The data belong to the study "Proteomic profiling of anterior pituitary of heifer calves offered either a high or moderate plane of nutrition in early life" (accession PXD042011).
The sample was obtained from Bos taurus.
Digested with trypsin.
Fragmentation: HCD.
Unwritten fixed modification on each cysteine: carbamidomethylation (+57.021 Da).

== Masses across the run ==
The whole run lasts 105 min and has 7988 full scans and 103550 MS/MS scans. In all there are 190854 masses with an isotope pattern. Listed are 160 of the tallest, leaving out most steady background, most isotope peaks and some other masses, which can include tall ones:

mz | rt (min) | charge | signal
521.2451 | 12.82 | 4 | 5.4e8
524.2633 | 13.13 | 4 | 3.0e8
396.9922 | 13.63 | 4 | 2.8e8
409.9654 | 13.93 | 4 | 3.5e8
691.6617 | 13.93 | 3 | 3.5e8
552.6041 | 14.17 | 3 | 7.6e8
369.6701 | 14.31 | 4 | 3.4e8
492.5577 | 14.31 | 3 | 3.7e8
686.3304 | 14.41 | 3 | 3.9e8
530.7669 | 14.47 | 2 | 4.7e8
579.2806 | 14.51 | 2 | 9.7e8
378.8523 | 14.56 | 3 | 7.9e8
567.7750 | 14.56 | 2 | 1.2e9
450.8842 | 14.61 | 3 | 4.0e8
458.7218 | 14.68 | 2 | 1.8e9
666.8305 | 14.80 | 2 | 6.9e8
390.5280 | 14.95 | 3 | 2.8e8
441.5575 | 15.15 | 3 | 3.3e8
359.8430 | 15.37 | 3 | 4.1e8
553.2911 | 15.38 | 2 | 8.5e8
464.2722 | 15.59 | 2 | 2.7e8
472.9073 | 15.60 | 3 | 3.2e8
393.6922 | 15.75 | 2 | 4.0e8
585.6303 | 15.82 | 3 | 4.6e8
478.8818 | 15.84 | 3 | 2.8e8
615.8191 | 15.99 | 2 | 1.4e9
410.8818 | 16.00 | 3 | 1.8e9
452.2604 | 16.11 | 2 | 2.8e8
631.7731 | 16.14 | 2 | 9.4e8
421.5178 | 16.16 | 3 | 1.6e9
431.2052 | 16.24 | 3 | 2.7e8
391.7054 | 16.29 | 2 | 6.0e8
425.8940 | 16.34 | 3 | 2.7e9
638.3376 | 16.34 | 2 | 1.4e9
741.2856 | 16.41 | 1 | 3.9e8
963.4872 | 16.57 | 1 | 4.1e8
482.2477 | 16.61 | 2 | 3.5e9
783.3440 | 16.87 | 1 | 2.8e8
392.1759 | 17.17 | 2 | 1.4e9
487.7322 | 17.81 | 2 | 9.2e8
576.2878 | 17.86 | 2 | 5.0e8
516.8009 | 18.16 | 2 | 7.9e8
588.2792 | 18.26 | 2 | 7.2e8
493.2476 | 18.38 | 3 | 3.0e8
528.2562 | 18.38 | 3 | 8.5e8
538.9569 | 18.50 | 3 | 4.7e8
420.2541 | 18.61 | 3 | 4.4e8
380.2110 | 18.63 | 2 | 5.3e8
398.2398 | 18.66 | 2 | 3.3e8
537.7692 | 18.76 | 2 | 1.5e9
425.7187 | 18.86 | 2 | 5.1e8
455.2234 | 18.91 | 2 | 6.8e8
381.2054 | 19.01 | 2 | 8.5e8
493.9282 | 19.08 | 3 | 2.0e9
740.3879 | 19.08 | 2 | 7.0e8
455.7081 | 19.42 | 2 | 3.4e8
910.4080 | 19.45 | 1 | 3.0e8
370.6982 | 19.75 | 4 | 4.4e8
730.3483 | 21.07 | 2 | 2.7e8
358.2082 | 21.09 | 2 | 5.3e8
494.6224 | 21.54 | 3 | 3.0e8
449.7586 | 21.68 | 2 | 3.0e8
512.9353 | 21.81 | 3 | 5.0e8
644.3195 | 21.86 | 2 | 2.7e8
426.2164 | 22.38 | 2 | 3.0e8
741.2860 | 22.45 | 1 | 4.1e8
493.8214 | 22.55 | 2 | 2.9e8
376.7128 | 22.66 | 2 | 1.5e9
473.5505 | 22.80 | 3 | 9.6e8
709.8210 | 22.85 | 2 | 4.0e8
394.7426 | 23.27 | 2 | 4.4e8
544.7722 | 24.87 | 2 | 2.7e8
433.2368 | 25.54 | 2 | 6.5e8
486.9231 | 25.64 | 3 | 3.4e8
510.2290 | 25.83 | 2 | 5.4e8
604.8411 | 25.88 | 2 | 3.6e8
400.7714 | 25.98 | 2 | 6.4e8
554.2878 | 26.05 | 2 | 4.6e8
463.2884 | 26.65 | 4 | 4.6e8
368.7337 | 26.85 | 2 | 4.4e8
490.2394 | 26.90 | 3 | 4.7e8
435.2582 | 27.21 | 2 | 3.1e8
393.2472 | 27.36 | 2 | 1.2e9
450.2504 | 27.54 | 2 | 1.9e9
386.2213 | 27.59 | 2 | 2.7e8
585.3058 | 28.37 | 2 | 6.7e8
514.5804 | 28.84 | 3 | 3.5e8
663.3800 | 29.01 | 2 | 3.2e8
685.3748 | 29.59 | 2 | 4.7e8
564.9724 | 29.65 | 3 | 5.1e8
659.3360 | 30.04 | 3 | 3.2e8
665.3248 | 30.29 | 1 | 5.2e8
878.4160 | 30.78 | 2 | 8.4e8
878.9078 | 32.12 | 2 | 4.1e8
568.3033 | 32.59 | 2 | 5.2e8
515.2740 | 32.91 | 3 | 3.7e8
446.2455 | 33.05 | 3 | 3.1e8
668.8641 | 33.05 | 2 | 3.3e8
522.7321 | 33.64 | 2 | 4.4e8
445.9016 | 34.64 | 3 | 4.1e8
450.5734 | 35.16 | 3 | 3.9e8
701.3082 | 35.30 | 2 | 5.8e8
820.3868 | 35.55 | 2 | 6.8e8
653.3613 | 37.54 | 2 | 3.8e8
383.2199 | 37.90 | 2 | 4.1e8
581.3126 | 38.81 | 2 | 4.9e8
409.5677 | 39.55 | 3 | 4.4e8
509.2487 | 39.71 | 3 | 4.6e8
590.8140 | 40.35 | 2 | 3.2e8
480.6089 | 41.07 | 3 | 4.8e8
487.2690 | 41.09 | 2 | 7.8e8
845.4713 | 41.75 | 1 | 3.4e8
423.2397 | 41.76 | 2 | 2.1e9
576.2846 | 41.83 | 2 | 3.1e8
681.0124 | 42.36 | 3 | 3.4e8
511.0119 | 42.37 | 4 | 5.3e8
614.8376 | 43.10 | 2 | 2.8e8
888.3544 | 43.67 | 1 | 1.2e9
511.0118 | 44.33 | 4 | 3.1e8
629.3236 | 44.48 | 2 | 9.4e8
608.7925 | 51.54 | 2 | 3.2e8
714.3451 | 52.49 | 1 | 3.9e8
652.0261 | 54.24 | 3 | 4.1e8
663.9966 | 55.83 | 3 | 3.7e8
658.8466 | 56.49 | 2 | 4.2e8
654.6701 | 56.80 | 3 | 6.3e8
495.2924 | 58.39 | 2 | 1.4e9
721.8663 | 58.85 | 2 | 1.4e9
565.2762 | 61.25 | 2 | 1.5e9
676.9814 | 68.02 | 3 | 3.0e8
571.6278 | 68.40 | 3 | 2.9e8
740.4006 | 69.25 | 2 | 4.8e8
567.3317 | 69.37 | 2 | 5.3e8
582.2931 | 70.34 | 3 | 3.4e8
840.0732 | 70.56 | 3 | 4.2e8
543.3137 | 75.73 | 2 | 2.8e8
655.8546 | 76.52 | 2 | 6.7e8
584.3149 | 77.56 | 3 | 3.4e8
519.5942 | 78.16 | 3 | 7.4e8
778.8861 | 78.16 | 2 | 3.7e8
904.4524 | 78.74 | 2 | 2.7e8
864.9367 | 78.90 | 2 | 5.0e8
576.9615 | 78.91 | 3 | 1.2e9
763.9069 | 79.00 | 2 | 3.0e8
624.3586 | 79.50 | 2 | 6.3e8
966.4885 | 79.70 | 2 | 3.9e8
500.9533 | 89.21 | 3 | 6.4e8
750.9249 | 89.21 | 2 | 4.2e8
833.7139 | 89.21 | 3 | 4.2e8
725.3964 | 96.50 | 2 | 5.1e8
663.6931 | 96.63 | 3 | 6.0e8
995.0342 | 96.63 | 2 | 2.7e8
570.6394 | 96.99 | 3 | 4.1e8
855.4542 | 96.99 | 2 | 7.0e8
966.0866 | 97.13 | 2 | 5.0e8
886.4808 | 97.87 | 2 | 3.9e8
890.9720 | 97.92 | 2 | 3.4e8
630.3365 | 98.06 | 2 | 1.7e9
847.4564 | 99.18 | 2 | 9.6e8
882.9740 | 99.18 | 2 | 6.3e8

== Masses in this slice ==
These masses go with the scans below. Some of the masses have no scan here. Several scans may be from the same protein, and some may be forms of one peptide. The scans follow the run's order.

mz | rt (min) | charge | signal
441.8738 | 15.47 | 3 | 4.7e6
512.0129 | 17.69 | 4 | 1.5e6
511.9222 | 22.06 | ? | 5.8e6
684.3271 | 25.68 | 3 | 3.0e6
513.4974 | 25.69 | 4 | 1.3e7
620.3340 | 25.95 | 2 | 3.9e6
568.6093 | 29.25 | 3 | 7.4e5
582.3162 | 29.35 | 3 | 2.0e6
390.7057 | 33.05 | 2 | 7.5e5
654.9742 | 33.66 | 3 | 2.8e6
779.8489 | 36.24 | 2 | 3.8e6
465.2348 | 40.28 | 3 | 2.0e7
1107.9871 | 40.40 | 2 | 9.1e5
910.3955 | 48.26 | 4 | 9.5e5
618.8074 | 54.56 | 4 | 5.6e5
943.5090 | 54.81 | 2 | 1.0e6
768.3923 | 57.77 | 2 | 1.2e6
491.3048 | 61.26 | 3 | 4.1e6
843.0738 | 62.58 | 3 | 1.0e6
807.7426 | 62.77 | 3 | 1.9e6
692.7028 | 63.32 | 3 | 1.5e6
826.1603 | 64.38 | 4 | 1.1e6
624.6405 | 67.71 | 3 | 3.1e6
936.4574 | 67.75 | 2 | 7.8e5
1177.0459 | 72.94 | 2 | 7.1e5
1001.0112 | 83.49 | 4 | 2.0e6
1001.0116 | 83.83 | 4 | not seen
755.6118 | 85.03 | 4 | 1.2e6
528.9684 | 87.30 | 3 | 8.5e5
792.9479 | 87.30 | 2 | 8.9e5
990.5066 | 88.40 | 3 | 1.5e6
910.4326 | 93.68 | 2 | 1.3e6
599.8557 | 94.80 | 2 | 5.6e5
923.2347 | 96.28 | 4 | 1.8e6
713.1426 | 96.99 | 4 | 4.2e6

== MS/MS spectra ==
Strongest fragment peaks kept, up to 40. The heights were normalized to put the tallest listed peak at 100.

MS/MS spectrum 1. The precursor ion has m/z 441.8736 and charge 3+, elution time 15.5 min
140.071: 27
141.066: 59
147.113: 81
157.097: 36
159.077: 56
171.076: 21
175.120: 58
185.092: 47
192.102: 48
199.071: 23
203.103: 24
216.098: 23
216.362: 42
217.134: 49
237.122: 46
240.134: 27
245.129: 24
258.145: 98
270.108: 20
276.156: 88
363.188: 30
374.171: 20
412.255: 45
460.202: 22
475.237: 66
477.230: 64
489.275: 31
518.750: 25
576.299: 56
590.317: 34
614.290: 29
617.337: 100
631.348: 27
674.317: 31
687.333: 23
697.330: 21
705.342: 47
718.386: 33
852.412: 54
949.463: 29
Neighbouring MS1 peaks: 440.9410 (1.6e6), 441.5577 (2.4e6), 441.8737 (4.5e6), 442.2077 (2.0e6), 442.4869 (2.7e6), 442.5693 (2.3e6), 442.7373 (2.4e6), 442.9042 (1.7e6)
Possible identities:
1) GTESPFEGKDEK, probability 0.99
Protein: Microtubule associated protein 1B (MAP1B, A0A3Q1MTY6)
Marked peaks:
b2-H2O+: 141.066
y1+: 147.113
int(SP-CO): 157.097
b2+: 159.077
int(SP): 185.092
int(PF-CO): 217.134
int(PF): 245.129
y2-H2O+: 258.145
b3-H2O+: 270.108
y2+: 276.156
int(PFE): 374.171
y8++: 475.237
y9++: 518.750
y5+: 576.299
int(PFEGKD): 674.317
y6-H2O+: 687.333
y6+: 705.342
y7+: 852.412
y8+: 949.463

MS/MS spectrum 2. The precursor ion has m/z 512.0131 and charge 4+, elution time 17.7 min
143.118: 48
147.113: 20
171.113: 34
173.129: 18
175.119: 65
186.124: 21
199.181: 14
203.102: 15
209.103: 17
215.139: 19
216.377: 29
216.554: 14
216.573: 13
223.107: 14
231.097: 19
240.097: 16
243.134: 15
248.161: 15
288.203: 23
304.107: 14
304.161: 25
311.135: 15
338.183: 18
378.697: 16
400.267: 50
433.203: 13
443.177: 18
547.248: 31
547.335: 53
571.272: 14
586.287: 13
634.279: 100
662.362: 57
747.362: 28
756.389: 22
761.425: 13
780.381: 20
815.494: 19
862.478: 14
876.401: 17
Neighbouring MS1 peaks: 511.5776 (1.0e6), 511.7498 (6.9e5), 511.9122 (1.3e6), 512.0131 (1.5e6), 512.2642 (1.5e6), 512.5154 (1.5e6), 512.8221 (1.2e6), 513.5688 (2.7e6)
Possible identities:
1) GKKPTEDPTNDTVDFPKR, probability 0.90
Protein: Catenin delta 1 (CTNND1, A0ABI0NUK1)
Marked peaks:
y1+: 175.119
b2+: 186.124
b7++: 378.697
y3+: 400.267
int(PTED): 443.177
y4+: 547.335
y5+: 662.362
b7+: 756.389
y6+: 761.425
y7+: 862.478

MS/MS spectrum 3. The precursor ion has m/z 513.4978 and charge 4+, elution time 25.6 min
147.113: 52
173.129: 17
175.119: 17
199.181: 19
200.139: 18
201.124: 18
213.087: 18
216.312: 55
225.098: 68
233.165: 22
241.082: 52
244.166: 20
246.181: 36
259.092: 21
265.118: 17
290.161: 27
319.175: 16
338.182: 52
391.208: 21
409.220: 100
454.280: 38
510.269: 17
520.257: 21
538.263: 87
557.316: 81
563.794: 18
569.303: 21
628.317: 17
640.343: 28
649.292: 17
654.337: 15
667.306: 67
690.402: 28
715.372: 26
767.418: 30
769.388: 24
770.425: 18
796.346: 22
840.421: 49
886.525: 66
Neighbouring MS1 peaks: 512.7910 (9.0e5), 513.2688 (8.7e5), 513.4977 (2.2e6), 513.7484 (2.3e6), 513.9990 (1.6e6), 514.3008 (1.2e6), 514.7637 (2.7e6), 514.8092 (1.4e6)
Possible identities:
1) HSLAEEEESAKAEADAHVK, probability 0.99
Protein: Microtubule associated protein 1B (MAP1B, A0A3Q1MTY6)
Marked peaks:
y1+: 147.113
int(SL-CO): 173.129
int(AK): 200.139
int(SL): 201.124
b2+: 225.098
int(EE-H2O): 241.082
y2+: 246.181
int(EE): 259.092
b3+: 338.182
b4-H2O+: 391.208
b4+: 409.220
y4+: 454.280
a5+: 510.269
b5-H2O+: 520.257
b5+: 538.263
y11++: 563.794
y5+: 569.303
y12++: 628.317
y6+: 640.343
b6-H2O+: 649.292
b6+: 667.306
y7+: 769.388
b7+: 796.346
y8+: 840.421

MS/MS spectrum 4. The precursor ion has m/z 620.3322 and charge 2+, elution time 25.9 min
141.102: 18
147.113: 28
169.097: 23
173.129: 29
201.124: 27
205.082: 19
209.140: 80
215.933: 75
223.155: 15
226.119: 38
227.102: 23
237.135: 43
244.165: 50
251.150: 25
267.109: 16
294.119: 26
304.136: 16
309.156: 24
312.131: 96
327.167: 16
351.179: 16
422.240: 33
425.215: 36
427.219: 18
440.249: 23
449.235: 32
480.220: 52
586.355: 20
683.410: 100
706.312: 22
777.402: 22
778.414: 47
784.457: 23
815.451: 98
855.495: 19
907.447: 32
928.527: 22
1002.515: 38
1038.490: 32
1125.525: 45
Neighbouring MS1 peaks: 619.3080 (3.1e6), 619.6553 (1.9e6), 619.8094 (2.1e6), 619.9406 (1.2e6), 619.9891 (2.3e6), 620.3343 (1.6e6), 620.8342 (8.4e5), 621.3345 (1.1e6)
Possible identities:
1) SSHLPTEVIEK, probability 0.45
Protein: Microtubule associated protein 1B (MAP1B, A0A3Q1MTY6), if the peptide is right
Marked peaks:
y1+: 147.113
b3-H2O+: 294.119
b3+: 312.131
b4+: 425.215
int(PTEV): 427.219
y7+: 815.451
y8+: 928.527

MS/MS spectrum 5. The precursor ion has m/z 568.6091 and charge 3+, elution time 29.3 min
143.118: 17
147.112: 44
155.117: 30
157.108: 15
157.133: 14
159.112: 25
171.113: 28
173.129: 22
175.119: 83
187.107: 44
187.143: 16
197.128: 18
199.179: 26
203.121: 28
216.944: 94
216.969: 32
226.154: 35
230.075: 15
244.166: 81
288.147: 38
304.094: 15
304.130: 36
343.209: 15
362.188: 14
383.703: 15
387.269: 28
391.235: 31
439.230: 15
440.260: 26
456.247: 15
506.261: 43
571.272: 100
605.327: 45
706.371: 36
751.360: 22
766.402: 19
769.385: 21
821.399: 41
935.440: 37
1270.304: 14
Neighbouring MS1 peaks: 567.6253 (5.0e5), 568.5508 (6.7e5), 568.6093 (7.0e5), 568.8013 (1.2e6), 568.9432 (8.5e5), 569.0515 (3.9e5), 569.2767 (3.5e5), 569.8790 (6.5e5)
Possible identities:
1) KPTEDPTNDTVDFPK, probability 0.99
Protein: Catenin delta 1 (CTNND1, A0ABI0NUK1)
Marked peaks:
y1+: 147.112
b2+: 226.154
int(ND): 230.075
y2+: 244.166
y3+: 391.235
b4+: 456.247
y4+: 506.261
b5+: 571.272
y5+: 605.327
y6+: 706.371
b7-H2O+: 751.360
b7+: 769.385
y7+: 821.399
y8+: 935.440

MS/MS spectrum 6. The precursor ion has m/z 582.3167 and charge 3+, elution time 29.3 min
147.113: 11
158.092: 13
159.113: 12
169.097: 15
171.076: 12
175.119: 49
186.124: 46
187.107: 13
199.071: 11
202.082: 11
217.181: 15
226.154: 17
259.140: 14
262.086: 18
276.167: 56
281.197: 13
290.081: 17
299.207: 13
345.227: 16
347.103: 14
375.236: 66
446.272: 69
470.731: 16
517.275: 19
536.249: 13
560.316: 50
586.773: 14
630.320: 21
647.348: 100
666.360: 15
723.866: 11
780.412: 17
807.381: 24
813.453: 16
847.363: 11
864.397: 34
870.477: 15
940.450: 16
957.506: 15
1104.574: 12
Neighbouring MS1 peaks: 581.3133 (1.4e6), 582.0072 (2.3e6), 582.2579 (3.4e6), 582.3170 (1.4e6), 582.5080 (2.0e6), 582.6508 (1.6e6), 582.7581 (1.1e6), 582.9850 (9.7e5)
Possible identities:
1) GKLDVQFSGPAKGDAVR, probability 0.99
Protein: Filamin A (FLNA, F1N169)
Marked peaks:
y1-NH3+: 158.092
b2-NH3+: 169.097
y1+: 175.119
b2+: 186.124
y5++: 259.140
b3-H2O+: 281.197
b3+: 299.207
y3+: 345.227
y5+: 517.275
y13++: 666.360
y14++: 723.866
y15++: 780.412
y8+: 813.453
y9+: 870.477
y10+: 957.506
y11+: 1104.574
Likely interfering peptide: PKHEFSVDMTCEGCSNAVTR (4+, m/z 582.01): b2+ 226.154, y2+ 276.167, y3+ 375.236, y4+ 446.272, y5+ 560.316, y6+ 647.348, y7+ 807.381, y8+ 864.397, b8+ 940.450

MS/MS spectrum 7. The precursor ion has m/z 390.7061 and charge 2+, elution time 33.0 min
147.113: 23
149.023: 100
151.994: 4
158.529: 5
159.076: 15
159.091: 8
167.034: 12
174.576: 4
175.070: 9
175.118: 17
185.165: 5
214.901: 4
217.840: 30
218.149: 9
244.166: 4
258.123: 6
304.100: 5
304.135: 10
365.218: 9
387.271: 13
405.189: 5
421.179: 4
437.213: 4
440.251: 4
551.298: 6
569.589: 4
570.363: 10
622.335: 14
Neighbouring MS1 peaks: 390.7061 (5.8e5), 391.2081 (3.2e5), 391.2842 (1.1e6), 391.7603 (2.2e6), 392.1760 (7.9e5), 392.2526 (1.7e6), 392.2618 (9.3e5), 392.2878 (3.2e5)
Possible identities:
1) SAAWFAK, probability 0.99
Protein: Dehydrogenase/reductase SDR family member 12 (DHRS12, A6QP05)
Marked peaks:
y1+: 147.113
b2+: 159.076
immonium W: 159.091
y2+: 218.149
y3+: 365.218
int(AWF): 405.189
y4+: 551.298
y5+: 622.335

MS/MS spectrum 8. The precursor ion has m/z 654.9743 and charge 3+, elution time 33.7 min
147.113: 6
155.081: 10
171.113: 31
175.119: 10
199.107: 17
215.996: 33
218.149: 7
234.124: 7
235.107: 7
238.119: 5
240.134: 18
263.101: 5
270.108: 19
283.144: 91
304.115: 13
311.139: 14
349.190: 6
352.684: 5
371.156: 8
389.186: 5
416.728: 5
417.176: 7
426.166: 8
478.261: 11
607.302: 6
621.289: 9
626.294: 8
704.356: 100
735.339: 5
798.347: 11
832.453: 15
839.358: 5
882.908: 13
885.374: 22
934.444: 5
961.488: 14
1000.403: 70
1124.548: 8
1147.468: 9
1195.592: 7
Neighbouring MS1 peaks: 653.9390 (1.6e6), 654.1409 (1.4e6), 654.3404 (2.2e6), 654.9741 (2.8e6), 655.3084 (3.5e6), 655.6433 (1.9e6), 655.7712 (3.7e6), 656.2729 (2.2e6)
Possible identities:
1) TPGDFSYAYEKPETTTR, probability 0.99
Protein: Microtubule associated protein 1B (MAP1B, A0A3Q1MTY6)
Marked peaks:
int(PG): 155.081
a2+: 171.113
y1+: 175.119
b2+: 199.107
int(FS): 235.107
b3-H2O+: 238.119
int(DF): 263.101
int(PGD): 270.108
y6++: 352.684
b4+: 371.156
y7++: 416.728
int(PGDF): 417.176
y4+: 478.261
y5+: 607.302
y16+++: 621.289
y6+: 704.356
y7+: 832.453
b8+: 839.358
y15++: 882.908
y8+: 961.488
y9+: 1124.548
y10+: 1195.592
Likely interfering peptide: YFDSGDYNMAK (2+, m/z 655.77): y1+ 147.113, y2+ 218.149, b2+ 311.139, y3+ 349.190, b3+ 426.166, y5+ 626.294, y7+ 798.347, y8+ 885.374, y9+ 1000.403, y10+ 1147.468

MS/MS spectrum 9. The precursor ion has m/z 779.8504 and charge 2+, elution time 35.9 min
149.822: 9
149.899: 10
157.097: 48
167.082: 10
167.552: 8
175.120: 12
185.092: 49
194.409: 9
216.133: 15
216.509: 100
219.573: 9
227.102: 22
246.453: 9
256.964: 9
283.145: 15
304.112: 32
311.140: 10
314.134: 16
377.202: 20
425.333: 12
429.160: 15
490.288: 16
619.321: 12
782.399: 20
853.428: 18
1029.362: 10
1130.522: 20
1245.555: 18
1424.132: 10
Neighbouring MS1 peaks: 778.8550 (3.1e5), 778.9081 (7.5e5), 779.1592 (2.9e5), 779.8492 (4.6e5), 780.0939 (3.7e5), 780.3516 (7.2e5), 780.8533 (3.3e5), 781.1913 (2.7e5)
Possible identities:
1) SPEDGGYAYEITEK, probability 0.99
Protein: Microtubule associated protein 1B (MAP1B, A0A3Q1MTY6)
Marked peaks:
a2+: 157.097
b2-H2O+: 167.082
b2+: 185.092
int(PE): 227.102
b3+: 314.134
y3+: 377.202
b4+: 429.160
y4+: 490.288
y5+: 619.321
y6+: 782.399
y7+: 853.428
y10+: 1130.522
y11+: 1245.555

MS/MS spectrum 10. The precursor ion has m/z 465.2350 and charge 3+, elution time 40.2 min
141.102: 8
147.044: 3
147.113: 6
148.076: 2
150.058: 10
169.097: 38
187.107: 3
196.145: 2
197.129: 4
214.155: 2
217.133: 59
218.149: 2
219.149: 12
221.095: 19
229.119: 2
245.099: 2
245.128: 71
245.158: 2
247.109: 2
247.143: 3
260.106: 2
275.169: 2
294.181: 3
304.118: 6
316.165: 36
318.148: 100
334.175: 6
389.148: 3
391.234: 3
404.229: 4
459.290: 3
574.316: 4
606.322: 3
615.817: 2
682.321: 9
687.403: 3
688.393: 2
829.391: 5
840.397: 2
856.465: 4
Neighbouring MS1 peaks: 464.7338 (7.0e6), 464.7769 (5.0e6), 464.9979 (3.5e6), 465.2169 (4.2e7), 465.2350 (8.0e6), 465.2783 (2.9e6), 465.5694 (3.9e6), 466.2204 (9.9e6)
Possible identities:
1) YGGPYHIAGSPFK, probability 0.85
Protein: Filamin A (FLNA, F1N169)
Marked peaks:
y1+: 147.113
b2+: 221.095
b3-H2O+: 260.106
y2+: 294.181
y3+: 391.234
y6+: 606.322
y12++: 615.817
y8+: 856.465

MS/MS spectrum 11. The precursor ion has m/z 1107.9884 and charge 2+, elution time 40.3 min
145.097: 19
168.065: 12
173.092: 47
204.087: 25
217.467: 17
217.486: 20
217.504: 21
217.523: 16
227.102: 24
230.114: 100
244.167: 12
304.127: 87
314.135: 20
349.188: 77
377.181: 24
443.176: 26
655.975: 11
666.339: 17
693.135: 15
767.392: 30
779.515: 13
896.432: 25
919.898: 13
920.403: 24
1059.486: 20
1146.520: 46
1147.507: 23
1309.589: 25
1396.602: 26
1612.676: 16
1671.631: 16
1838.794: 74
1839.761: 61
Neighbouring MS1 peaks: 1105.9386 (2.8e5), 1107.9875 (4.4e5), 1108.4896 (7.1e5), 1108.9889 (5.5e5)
Possible identities:
1) TAGFPESESYSYETSTTTTR, probability 0.99
Protein: Microtubule associated protein 1B (MAP1B, A0A3Q1MTY6)
Marked peaks:
a2+: 145.097
b2+: 173.092
int(PE): 227.102
b3+: 230.114
int(PES): 314.135
a4+: 349.188
b4+: 377.181
int(PESE): 443.176
y6+: 666.339
y7+: 767.392
y8+: 896.432
y16++: 919.898
y16++ M+1: 920.403
y9+: 1059.486
y10+: 1146.520
y11+: 1309.589
y12+: 1396.602
y14+: 1612.676
b17+: 1838.794

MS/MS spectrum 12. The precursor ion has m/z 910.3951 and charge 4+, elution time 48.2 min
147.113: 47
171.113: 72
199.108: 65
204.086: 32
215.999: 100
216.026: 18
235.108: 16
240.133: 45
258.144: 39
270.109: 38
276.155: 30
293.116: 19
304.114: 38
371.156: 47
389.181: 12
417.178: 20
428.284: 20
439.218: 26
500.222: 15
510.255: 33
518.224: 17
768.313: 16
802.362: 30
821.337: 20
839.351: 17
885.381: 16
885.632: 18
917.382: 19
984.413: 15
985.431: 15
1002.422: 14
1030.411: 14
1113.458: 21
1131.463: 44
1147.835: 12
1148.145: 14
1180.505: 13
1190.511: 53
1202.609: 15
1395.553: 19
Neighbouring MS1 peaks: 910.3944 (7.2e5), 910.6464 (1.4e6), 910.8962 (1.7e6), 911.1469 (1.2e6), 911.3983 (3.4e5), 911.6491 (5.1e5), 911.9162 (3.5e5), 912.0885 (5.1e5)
Compared with scan 8, this peptide measures about 1675.65 Da heavier. Recurring here: that scan's b2+, b4+ and b8+. Shifted by that mass, divided by the ion's charge: scan 8's y6++ to 1190.511 (y20++ here).
Possible identities:
1) TPGDFSYAYEKPETTTRSPDEEGYDYEAYEK, probability 0.98
Protein: Microtubule associated protein 1B (MAP1B, A0A3Q1MTY6)
Marked peaks:
y1+: 147.113
a2+: 171.113
b2+: 199.108
int(FS): 235.108
y2-H2O+: 258.144
int(PGD): 270.109
y2+: 276.155
b4+: 371.156
int(PGDF): 417.178
y3+: 439.218
b5-H2O+: 500.222
y4+: 510.255
b5+: 518.224
b7+: 768.313
y6+: 802.362
b8-H2O+: 821.337
b8+: 839.351
y7+: 917.382
b9-H2O+: 984.413
b9+: 1002.422
b10-H2O+: 1113.458
b10+: 1131.463
y20++: 1190.511
y11+: 1395.553

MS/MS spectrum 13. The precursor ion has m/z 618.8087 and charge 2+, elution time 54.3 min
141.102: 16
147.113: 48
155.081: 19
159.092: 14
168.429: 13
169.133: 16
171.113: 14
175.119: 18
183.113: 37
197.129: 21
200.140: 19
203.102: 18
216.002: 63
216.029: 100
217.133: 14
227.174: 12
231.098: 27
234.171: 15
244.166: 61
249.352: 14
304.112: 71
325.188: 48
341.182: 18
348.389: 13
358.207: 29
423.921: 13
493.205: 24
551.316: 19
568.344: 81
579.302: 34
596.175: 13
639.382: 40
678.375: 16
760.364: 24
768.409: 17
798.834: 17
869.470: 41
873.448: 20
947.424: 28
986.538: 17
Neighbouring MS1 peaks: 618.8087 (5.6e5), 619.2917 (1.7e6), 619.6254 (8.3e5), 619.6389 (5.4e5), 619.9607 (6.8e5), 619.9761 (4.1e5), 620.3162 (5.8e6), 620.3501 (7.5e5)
Possible identities: no peptide assigned

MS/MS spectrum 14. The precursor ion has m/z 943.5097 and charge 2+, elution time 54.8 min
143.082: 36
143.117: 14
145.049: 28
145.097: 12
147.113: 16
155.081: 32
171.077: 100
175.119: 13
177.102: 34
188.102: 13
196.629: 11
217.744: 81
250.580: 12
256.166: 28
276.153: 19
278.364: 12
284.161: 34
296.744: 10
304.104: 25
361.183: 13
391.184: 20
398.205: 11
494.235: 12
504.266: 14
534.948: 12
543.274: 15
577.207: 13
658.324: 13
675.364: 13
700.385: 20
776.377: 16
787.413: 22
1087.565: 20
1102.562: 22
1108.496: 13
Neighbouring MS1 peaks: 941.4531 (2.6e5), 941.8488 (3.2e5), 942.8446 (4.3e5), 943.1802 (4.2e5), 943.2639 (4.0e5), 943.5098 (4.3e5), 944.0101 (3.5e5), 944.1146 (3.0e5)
Possible identities:
1) AGATLEIKDTVSPVLDEK, probability 0.90
Protein: Microtubule associated protein 1B (MAP1B, A0A3Q1MTY6)
Marked peaks:
y1+: 147.113
y2+: 276.153
y3+: 391.184
y4+: 504.266
b6+: 543.274
y6+: 700.385
y7+: 787.413
y10+: 1102.562

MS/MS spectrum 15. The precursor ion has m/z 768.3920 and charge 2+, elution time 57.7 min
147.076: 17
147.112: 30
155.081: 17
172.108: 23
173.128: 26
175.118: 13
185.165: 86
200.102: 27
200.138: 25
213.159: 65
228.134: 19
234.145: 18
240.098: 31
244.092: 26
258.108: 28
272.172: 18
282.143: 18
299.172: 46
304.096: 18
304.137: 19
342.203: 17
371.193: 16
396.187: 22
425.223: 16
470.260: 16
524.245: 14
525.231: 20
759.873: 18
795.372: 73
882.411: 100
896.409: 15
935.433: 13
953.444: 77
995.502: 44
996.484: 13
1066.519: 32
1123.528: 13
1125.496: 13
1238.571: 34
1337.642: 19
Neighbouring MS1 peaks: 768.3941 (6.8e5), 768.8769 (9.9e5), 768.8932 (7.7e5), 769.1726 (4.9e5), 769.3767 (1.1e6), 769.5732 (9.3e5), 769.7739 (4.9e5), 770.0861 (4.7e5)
Possible identities:
1) VIEQLGTPSADFMK, probability 0.99
Protein: a variant or close relative of Stress-activated protein kinase JNK (MAPK8, A0AAA9TXN0)
Marked peaks:
y1+: 147.112
a2+: 185.165
b2+: 213.159
int(QLG): 299.172
b3+: 342.203
int(IEQ): 371.193
y3+: 425.223
b4+: 470.260
parent-NH3++: 759.873
y7+: 795.372
y8+: 896.409
y9-H2O+: 935.433
y9+: 953.444
y10+: 1066.519

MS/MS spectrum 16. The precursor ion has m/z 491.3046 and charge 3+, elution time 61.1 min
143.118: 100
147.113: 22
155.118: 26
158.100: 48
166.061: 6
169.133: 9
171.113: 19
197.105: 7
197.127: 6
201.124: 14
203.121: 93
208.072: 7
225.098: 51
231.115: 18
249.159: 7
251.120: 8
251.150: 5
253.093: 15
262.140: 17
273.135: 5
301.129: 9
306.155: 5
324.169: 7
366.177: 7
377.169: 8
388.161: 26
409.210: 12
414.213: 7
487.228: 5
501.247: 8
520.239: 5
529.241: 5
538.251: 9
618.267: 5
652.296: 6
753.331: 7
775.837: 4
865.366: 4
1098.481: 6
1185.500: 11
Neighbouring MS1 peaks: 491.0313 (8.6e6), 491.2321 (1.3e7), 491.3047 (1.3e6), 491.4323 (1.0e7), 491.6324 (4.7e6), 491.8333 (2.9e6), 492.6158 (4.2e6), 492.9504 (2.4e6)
Possible identities:
1) GVPVLVGLLDHPKK, probability 0.60
Protein: Catenin delta 1 (CTNND1, A0ABI0NUK1), if the peptide is right
Marked peaks:
y1+: 147.113

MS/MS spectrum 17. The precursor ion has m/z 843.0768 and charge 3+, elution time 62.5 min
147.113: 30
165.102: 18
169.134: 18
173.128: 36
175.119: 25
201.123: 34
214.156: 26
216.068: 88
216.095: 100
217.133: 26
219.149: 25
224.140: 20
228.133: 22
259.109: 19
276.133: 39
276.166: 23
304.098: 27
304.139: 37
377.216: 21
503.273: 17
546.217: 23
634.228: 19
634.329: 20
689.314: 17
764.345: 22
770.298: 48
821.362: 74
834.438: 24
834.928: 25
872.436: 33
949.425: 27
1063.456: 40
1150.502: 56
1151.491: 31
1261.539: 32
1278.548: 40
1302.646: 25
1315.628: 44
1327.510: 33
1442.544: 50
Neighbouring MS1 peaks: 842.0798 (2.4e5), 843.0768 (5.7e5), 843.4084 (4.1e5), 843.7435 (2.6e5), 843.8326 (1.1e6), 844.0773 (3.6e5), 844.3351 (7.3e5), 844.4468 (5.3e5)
Possible identities:
1) FQNVNSVTIFVQSNQGEEETTR, probability 0.99
Protein: Thioredoxin-like protein 1 (TXNL1, A0AAA9SQ31)
Marked peaks:
y1+: 175.119
b2-NH3+: 259.109
b2+: 276.133
y2+: 276.166
y3+: 377.216
y12++: 689.314
y6+: 764.345
y7+: 821.362
b8-H2O+: 872.436
y8+: 949.425
y9+: 1063.456
y10+: 1150.502
y11-NH3+: 1261.539
y11+: 1278.548

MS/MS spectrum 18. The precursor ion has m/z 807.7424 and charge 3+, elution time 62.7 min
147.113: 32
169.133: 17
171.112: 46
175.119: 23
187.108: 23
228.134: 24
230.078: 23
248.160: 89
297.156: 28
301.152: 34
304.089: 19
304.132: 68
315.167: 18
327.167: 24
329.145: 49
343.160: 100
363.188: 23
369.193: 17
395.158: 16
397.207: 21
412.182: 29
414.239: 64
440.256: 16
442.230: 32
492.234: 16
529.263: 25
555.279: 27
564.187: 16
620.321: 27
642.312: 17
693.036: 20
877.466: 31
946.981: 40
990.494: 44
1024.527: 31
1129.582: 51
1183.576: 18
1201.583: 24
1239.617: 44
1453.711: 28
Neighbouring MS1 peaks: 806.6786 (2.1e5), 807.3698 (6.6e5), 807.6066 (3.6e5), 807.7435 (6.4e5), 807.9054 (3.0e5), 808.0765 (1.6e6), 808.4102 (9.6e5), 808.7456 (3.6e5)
Possible identities:
1) LGGDVSPTQIDVSQFGSLKEDTK, probability 0.99
Protein: Microtubule associated protein 1B (MAP1B, A0A3Q1MTY6)
Marked peaks:
y1+: 147.113
b2+: 171.112
int(VS): 187.108
b3+: 228.134
int(GGD): 230.078
y2+: 248.160
a4+: 315.167
int(PTQ): 327.167
int(GGDV): 329.145
b4+: 343.160
y3+: 363.188
b5+: 442.230
y4+: 492.234
b6+: 529.263
int(PTQID): 555.279
y5+: 620.321
y8+: 877.466
y17++: 946.981
y18++: 990.494
y9+: 1024.527
y11+: 1239.617
y13+: 1453.711

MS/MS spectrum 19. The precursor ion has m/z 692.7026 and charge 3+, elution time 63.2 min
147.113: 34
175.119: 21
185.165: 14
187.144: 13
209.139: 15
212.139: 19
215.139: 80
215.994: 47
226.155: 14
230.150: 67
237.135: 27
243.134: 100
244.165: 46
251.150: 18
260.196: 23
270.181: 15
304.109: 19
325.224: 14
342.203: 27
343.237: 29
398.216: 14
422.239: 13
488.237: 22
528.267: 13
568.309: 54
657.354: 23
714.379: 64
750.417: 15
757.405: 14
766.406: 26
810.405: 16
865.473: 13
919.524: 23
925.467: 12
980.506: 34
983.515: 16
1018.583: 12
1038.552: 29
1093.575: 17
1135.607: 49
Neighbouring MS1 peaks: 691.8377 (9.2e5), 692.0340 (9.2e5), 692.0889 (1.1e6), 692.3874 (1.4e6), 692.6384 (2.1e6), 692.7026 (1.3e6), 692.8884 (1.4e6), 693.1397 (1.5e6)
Possible identities:
1) KLGGDVSPTQIDVSQFGSLK, probability 0.90
Protein: Microtubule associated protein 1B (MAP1B, A0A3Q1MTY6)
Marked peaks:
y1+: 147.113
y2+: 260.196
b7+: 657.354
y7+: 766.406
y8+: 865.473
y9+: 980.506
b10+: 983.515
parent++: 1038.552
y10+: 1093.575

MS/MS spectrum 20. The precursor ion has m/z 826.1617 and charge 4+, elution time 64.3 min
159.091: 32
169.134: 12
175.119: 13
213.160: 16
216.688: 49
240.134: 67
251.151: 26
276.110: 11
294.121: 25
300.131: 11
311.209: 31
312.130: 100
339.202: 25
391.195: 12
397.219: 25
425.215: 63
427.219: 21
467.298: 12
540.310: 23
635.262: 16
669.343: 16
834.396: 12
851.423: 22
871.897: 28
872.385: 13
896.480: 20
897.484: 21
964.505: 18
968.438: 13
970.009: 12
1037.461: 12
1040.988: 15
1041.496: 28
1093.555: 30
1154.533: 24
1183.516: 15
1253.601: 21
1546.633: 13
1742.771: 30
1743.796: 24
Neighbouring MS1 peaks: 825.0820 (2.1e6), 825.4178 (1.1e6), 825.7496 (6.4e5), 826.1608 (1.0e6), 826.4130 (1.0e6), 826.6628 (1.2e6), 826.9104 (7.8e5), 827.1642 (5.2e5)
Possible identities:
1) SSHLPTEVIEKPAAVPVSFEFSDAKDESER, probability 0.90
Protein: Microtubule associated protein 1B (MAP1B, A0A3Q1MTY6)
Marked peaks:
y1+: 175.119
int(VI): 213.160
int(PAA): 240.134
int(HL): 251.151
b3-H2O+: 294.121
b3+: 312.130
int(PAAV): 339.202
y3+: 391.195
a4+: 397.219
b4+: 425.215
int(PTEV): 427.219
y5+: 635.262
int(PTEVIE): 669.343
y7+: 834.396
b8+: 851.423
y15++: 871.897
b9+: 964.505
y19++: 1040.988
y19++ M+1: 1041.496
b10+: 1093.555
y10+: 1183.516
y15+: 1742.771

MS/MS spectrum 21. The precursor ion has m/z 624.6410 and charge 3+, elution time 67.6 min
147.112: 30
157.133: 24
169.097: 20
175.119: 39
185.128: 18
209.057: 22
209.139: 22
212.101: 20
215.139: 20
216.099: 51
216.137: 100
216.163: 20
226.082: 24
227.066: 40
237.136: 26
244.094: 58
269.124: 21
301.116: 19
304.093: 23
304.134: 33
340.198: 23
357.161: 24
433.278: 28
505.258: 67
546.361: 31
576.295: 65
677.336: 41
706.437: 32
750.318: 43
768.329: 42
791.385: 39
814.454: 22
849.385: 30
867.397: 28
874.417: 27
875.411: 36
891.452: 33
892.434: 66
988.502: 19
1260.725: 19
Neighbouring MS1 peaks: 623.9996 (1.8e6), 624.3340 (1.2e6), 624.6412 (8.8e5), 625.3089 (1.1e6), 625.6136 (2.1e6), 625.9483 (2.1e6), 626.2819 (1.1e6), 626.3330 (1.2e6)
Possible identities:
1) HVEWESVLTNTAGCLR, probability 0.99
Protein: Catenin delta 1 (CTNND1, A0ABI0NUK1)
Marked peaks:
y1+: 175.119
a2+: 209.139
int(LT): 215.139
int(TN): 216.099
b2+: 237.136
y4+: 505.258
y5+: 576.295
y6+: 677.336
b6-H2O+: 750.318
b6+: 768.329
y7+: 791.385
b15++: 849.385
b7+: 867.397
y8-H2O+: 874.417
y8-NH3+: 875.411
y8+: 892.434
y9-NH3+: 988.502

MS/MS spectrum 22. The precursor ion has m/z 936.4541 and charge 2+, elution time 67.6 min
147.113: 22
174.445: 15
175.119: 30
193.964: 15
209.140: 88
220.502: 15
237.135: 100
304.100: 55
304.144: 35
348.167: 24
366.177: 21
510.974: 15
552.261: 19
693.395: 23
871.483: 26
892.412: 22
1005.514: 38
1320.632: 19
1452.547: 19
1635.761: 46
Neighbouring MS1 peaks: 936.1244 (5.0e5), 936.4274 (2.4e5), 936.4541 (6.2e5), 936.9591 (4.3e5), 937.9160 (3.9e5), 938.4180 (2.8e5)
Possible identities:
1) HVEWESVLTNTAGCLR, probability 0.90
Protein: Catenin delta 1 (CTNND1, A0ABI0NUK1)
Marked peaks:
y1+: 175.119
a2+: 209.140
b2+: 237.135
b3-H2O+: 348.167
b3+: 366.177
b4+: 552.261
y9+: 1005.514
y14+: 1635.761

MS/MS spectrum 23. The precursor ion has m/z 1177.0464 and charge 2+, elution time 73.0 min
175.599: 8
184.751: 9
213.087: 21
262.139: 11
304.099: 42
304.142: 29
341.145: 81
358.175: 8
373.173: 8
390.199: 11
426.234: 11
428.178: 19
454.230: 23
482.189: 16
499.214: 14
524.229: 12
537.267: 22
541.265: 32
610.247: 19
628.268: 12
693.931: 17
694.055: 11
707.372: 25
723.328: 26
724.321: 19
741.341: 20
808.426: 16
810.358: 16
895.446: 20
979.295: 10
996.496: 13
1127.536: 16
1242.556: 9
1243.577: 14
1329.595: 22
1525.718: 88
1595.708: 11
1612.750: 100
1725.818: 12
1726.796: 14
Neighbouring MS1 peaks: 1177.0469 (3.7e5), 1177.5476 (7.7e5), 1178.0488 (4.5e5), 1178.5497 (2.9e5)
Possible identities:
1) EASPDQISPVSDMTSTGLFQDK, probability 0.99
Protein: Microtubule associated protein 1B (MAP1B, A0A3Q1MTY6)
Marked peaks:
int(PD): 213.087
y2+: 262.139
int(PDQ): 341.145
y3-NH3+: 373.173
y3+: 390.199
int(QISP): 426.234
int(SPDQ): 428.178
int(PDQI): 454.230
b5-H2O+: 482.189
y4+: 537.267
int(PDQIS): 541.265
b6-H2O+: 610.247
y6+: 707.372
b7-H2O+: 723.328
b7-NH3+: 724.321
b7+: 741.341
y7+: 808.426
b8-H2O+: 810.358
y8+: 895.446
y9+: 996.496
y10+: 1127.536
y11+: 1242.556
y12+: 1329.595
y14+: 1525.718
y15-NH3+: 1595.708
y15+: 1612.750
y16+: 1725.818

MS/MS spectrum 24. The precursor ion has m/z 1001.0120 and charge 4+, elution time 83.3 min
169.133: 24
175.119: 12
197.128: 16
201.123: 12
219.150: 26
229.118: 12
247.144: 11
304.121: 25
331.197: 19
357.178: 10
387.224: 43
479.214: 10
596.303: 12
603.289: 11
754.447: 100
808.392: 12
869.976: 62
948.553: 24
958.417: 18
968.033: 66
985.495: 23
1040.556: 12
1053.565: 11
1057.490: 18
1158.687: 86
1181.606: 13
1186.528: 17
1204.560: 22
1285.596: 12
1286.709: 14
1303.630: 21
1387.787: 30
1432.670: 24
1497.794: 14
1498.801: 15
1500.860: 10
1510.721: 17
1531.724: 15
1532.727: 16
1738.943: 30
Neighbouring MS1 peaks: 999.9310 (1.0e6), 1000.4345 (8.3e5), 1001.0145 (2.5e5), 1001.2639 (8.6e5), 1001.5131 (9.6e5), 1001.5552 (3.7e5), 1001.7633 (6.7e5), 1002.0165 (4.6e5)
Possible identities:
1) FVPREEGPYEVEVTYDGVPVPGSPFSLEAVPPTKPSK, probability 0.90
Protein: Filamin A (FLNA, F1N169)
Marked peaks:
int(VP-CO): 169.133
int(VP): 197.128
int(VT): 201.123
a2+: 219.150
int(EV): 229.118
b2+: 247.144
y3+: 331.197
int(VTYD): 479.214
y7+: 754.447
b14-NH3++: 808.392
y17++: 869.976
y19++: 968.033
b10+: 1204.560
b11+: 1303.630
b12+: 1432.670
b13+: 1531.724
b13+ M+1: 1532.727
y17+: 1738.943

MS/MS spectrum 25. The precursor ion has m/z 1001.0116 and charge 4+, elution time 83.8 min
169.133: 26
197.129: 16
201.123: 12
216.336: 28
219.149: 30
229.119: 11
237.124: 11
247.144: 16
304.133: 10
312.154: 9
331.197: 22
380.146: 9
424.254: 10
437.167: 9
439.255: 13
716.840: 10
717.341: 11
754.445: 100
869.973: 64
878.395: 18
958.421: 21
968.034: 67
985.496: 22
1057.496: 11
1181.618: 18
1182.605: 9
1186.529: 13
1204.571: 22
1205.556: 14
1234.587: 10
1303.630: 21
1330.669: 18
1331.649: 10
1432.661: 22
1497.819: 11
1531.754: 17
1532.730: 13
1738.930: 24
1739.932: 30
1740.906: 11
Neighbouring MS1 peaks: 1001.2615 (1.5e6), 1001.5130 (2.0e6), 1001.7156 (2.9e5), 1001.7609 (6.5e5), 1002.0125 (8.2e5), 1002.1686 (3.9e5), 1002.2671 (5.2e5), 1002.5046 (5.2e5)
Same precursor as scan 24. The peaks in common include scan 24's b11+, b12+, b13+, y3+, y7+, y17+, y17++ and y19++.
Possible identities:
1) FVPREEGPYEVEVTYDGVPVPGSPFSLEAVPPTKPSK, probability 0.90
Protein: Filamin A (FLNA, F1N169)
Marked peaks:
int(VP-CO): 169.133
int(VP): 197.129
int(VT): 201.123
a2+: 219.149
int(EV): 229.119
b2+: 247.144
y3+: 331.197
int(TYD): 380.146
int(PPTK): 424.254
int(TYDG): 437.167
b12++: 716.840
int(PYEVEV): 717.341
y7+: 754.445
y17++: 869.973
y19++: 968.034
b9-H2O+: 1057.496
b10+: 1204.571
b11+: 1303.630
b12+: 1432.661
y14+: 1497.819
b13+: 1531.754
y17+: 1738.930
y17+ M+1: 1739.932

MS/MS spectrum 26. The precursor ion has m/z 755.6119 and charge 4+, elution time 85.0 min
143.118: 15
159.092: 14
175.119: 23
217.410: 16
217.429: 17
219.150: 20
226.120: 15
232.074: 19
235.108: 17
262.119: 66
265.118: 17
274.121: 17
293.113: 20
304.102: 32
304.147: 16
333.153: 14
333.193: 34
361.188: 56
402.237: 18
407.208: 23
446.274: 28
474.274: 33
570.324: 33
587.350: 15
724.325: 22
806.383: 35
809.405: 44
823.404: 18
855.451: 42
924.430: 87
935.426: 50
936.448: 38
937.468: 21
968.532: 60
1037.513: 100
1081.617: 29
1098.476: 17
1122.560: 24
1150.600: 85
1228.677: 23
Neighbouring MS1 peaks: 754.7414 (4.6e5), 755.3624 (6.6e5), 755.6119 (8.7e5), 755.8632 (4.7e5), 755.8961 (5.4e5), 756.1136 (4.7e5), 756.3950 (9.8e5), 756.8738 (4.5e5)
Possible identities:
1) ERFGSTQEYEACFGQFILTPHIMTR via the M+1 peak, probability 0.90
Protein: Multifunctional protein CAD (CAD, A0AAA9SJJ8)
Marked peaks:
y1+: 175.119
y3+: 407.208
b7+: 806.383
y7+: 855.451
b8+: 935.426
y8+: 968.532
y9+: 1081.617
b9+: 1098.476
y10+: 1228.677

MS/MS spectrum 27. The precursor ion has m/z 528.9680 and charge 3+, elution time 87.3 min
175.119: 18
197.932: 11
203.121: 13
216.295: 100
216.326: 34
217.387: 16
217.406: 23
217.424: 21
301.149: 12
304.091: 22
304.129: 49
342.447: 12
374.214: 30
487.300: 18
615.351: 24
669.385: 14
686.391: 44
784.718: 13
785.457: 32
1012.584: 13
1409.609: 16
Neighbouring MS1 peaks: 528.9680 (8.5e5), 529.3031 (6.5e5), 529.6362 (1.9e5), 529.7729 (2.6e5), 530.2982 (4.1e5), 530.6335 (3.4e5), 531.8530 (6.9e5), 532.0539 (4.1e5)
Possible identities:
1) QSVAAVLMVAQLAQR, probability 0.99
Protein: Multifunctional protein CAD (CAD, A0AAA9SJJ8)
Marked peaks:
y1+: 175.119
y3+: 374.214
y4+: 487.300
y5+: 615.351
b7+: 669.385
y6+: 686.391
y7+: 785.457

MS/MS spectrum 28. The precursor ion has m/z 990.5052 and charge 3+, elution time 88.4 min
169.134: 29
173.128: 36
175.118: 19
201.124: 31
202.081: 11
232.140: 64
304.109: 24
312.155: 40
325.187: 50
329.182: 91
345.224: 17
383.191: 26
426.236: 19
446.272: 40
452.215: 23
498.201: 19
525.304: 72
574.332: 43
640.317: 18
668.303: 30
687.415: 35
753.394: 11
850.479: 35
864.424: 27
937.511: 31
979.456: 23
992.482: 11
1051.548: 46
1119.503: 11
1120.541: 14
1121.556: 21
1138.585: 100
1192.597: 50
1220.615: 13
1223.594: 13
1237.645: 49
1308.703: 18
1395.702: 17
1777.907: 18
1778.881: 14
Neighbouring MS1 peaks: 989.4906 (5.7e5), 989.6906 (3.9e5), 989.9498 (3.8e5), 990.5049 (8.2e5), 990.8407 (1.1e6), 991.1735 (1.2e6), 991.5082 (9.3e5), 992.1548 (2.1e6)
Possible identities:
1) TVQPVPMGPDGLPVDASAVSNSYIQTLGR, probability 0.99
Protein: Catenin delta 1 (CTNND1, A0ABI0NUK1)
Marked peaks:
a2+: 173.128
y1+: 175.118
b2+: 201.124
int(SN): 202.081
y2+: 232.140
b3-NH3+: 312.155
int(VQP): 325.187
b3+: 329.182
y3+: 345.224
int(PDGL): 383.191
b4+: 426.236
y4+: 446.272
int(PMGPD): 498.201
b5+: 525.304
y5+: 574.332
y6+: 687.415
b7+: 753.394
y7+: 850.479
y8+: 937.511
y9+: 1051.548
y10-NH3+: 1121.556
y10+: 1138.585
b12+: 1192.597
y11-NH3+: 1220.615
y11+: 1237.645
y12+: 1308.703
y17+: 1777.907

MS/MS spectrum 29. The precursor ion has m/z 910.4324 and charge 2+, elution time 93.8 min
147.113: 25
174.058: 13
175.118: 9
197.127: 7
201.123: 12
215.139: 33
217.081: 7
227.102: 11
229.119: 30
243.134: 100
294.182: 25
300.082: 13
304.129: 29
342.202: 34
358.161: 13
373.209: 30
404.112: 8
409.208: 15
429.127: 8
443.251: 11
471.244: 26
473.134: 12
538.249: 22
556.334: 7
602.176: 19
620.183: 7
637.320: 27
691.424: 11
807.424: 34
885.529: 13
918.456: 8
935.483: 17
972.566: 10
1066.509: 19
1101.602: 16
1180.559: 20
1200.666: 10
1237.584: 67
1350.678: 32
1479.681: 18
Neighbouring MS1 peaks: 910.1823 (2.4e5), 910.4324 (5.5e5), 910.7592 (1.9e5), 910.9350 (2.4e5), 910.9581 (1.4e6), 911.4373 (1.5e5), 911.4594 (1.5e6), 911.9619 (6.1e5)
Possible identities:
1) [Acetyl]-MDDSEVESPASILASVK, probability 0.90
Protein: Catenin delta 1 (CTNND1, A0ABI0NUK1)
Marked peaks:
y1+: 147.113
b1+: 174.058
b3+: 404.112
b4-H2O+: 473.134
b5-H2O+: 602.176
b5+: 620.183
y9+: 885.529
y10+: 972.566
y11+: 1101.602
y12+: 1200.666
Likely interfering peptide: LEVELGNMQGLVEDFK (2+, m/z 910.96): b2+ 243.134, y2+ 294.182, b3+ 342.202, y3+ 409.208, b4+ 471.244, y4+ 538.249, y5+ 637.320, y7+ 807.424, y8+ 935.483, y10+ 1180.559, y11+ 1237.584

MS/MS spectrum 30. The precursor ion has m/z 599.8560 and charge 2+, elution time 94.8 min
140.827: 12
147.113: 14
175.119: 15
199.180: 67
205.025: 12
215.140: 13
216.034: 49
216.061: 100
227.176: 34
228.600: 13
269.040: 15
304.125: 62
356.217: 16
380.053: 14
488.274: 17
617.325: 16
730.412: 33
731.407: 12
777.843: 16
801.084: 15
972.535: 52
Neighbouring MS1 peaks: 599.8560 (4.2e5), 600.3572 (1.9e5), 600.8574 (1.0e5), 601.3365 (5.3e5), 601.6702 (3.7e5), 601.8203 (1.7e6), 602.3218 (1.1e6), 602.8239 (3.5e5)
Possible identities:
1) LIEILEELAR, probability 0.99
Protein: Dehydrogenase/reductase SDR family member 12 (DHRS12, A6QP05)
Marked peaks:
y1+: 175.119
a2+: 199.180
b2+: 227.176
b3+: 356.217
y5+: 617.325
y6+: 730.412
y8+: 972.535

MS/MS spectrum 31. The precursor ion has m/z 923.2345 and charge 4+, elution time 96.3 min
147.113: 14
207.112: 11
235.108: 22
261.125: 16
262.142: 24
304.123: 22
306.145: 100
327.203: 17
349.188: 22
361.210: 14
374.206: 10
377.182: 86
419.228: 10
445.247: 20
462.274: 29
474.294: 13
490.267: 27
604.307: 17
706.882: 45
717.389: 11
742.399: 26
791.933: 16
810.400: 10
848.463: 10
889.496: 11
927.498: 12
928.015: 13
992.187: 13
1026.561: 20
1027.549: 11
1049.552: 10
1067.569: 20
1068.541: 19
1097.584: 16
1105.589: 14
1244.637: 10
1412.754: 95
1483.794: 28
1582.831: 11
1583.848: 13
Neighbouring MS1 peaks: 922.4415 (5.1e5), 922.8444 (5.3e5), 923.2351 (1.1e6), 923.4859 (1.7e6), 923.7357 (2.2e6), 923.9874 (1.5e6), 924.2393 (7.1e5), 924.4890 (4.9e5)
Possible identities:
1) AAYALGGLGSGFASNKEELSALVAPAFAHTSQVLVDK, probability 0.90
Protein: Multifunctional protein CAD (CAD, A0AAA9SJJ8)
Marked peaks:
y1+: 147.113
int(AY-CO): 207.112
int(AY): 235.108
y2+: 262.142
b3+: 306.145
a4+: 349.188
y3+: 361.210
b4+: 377.182
int(AYAL): 419.228
y8++: 445.247
a5+: 462.274
y4+: 474.294
b5+: 490.267
b7+: 604.307
y13++: 706.882
b8+: 717.389
y14++: 742.399
y15++: 791.933
y16++: 848.463
y8+: 889.496
y18++: 927.498
y9+: 1026.561
y32+++: 1067.569
y10+: 1097.584
y13+: 1412.754
y14+: 1483.794
y15+: 1582.831
y15+ M+1: 1583.848

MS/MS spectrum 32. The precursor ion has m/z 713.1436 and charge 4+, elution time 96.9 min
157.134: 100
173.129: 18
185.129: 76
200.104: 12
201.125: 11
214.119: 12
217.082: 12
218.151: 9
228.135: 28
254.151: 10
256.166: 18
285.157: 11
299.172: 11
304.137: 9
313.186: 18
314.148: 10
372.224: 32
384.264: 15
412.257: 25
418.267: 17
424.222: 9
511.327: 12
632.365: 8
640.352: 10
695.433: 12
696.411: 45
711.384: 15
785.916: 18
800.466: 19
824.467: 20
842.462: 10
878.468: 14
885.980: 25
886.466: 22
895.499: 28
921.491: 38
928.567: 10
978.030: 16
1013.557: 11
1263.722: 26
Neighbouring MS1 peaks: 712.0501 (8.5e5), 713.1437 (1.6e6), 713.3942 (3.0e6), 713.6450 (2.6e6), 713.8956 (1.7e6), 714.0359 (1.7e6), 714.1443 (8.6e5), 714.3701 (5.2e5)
Possible identities:
1) ALAGVVNAQALASIFCPHTKPWVSLAK, probability 0.99
Protein: D-3-phosphoglycerate dehydrogenase (PHGDH, Q5EAD2)
Marked peaks:
a2+: 157.134
b2+: 185.129
int(AQ): 200.104
y2-NH3+: 201.125
int(VN): 214.119
y2+: 218.151
int(AGV): 228.135
b3+: 256.166
int(VNA): 285.157
b4+: 313.186
int(NAQ): 314.148
a5+: 384.264
b5+: 412.257
y4+: 418.267
b6+: 511.327
y11++: 632.365
b8+: 696.411
y13++: 785.916
y7+: 800.466
b9+: 824.467
y14++: 842.462
b10-NH3+: 878.468
y15++: 885.980
b10+: 895.499
y16++: 921.491
y8+: 928.567
y17++: 978.030
y18++: 1013.557
y11+: 1263.722

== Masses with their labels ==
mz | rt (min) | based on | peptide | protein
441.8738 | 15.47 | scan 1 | GTESPFEGKDEK | MAP1B
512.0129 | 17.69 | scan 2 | GKKPTEDPTNDTVDFPKR | CTNND1
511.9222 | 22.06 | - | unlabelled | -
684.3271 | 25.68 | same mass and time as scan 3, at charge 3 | HSLAEEEESAKAEADAHVK | MAP1B
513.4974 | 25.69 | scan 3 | HSLAEEEESAKAEADAHVK | MAP1B
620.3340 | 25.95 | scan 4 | SSHLPTEVIEK (only a guess) | MAP1B, if the peptide is right
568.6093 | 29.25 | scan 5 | KPTEDPTNDTVDFPK | CTNND1
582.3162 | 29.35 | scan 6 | GKLDVQFSGPAKGDAVR | FLNA
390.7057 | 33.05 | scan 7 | SAAWFAK | DHRS12
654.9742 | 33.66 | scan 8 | TPGDFSYAYEKPETTTR | MAP1B
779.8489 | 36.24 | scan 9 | SPEDGGYAYEITEK | MAP1B
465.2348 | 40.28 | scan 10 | YGGPYHIAGSPFK | FLNA
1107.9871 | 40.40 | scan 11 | TAGFPESESYSYETSTTTTR | MAP1B
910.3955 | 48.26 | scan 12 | TPGDFSYAYEKPETTTRSPDEEGYDYEAYEK | MAP1B
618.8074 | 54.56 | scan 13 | unlabelled | -
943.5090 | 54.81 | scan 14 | AGATLEIKDTVSPVLDEK | MAP1B
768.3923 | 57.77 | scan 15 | VIEQLGTPSADFMK | a variant or close relative of MAPK8
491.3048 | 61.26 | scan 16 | GVPVLVGLLDHPKK (uncertain) | CTNND1, if the peptide is right
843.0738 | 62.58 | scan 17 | FQNVNSVTIFVQSNQGEEETTR | TXNL1
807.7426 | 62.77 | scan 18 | LGGDVSPTQIDVSQFGSLKEDTK | MAP1B
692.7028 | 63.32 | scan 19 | KLGGDVSPTQIDVSQFGSLK | MAP1B
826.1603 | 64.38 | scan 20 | SSHLPTEVIEKPAAVPVSFEFSDAKDESER | MAP1B
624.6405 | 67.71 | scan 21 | HVEWESVLTNTAGCLR | CTNND1
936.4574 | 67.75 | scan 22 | HVEWESVLTNTAGCLR | CTNND1
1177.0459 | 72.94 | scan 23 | EASPDQISPVSDMTSTGLFQDK | MAP1B
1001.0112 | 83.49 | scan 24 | FVPREEGPYEVEVTYDGVPVPGSPFSLEAVPPTKPSK | FLNA
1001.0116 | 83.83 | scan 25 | FVPREEGPYEVEVTYDGVPVPGSPFSLEAVPPTKPSK | FLNA
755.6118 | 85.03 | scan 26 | ERFGSTQEYEACFGQFILTPHIMTR via the M+1 peak | CAD
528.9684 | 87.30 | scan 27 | QSVAAVLMVAQLAQR | CAD
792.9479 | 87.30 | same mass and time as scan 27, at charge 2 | QSVAAVLMVAQLAQR | CAD
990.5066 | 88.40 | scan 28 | TVQPVPMGPDGLPVDASAVSNSYIQTLGR | CTNND1
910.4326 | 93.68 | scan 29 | [Acetyl]-MDDSEVESPASILASVK | CTNND1
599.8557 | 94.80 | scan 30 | LIEILEELAR | DHRS12
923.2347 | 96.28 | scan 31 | AAYALGGLGSGFASNKEELSALVAPAFAHTSQVLVDK | CAD
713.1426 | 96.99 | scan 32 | ALAGVVNAQALASIFCPHTKPWVSLAK | PHGDH

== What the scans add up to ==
- Scans 1, 3, 8, 9, 11, 12, 14, 18, 19, 20 and 23: 11 peptides of Microtubule associated protein 1B (MAP1B, A0A3Q1MTY6). These scans cover residues 966-984, 1227-1244, 1339-1368, 1418-1451, 1490-1513, 1859-1889, 1927-1940 and 2009-2028 of its 2463 residues. Scan 4 may belong here too.
- Scans 2, 5, 21, 22, 28 and 29: 5 peptides of Catenin delta 1 (CTNND1, A0ABI0NUK1). These scans cover residues 1-17, 152-180, 520-535 and 626-643 of its 983 residues. Scan 16 may belong here too.
- Scans 6, 10, 24 and 25: 3 peptides of Filamin A (FLNA, F1N169). These scans cover residues 905-921, 1033-1069 and 2501-2513 of its 2647 residues.
- Scans 7 and 30: 2 peptides of Dehydrogenase/reductase SDR family member 12 (DHRS12, A6QP05). These scans cover residues 6-12 and 305-314 of its 317 residues.
- Scans 26, 27 and 31: 3 peptides of Multifunctional protein CAD (CAD, A0AAA9SJJ8). These scans cover residues 562-598, 1600-1614 and 2173-2197 of its 2248 residues.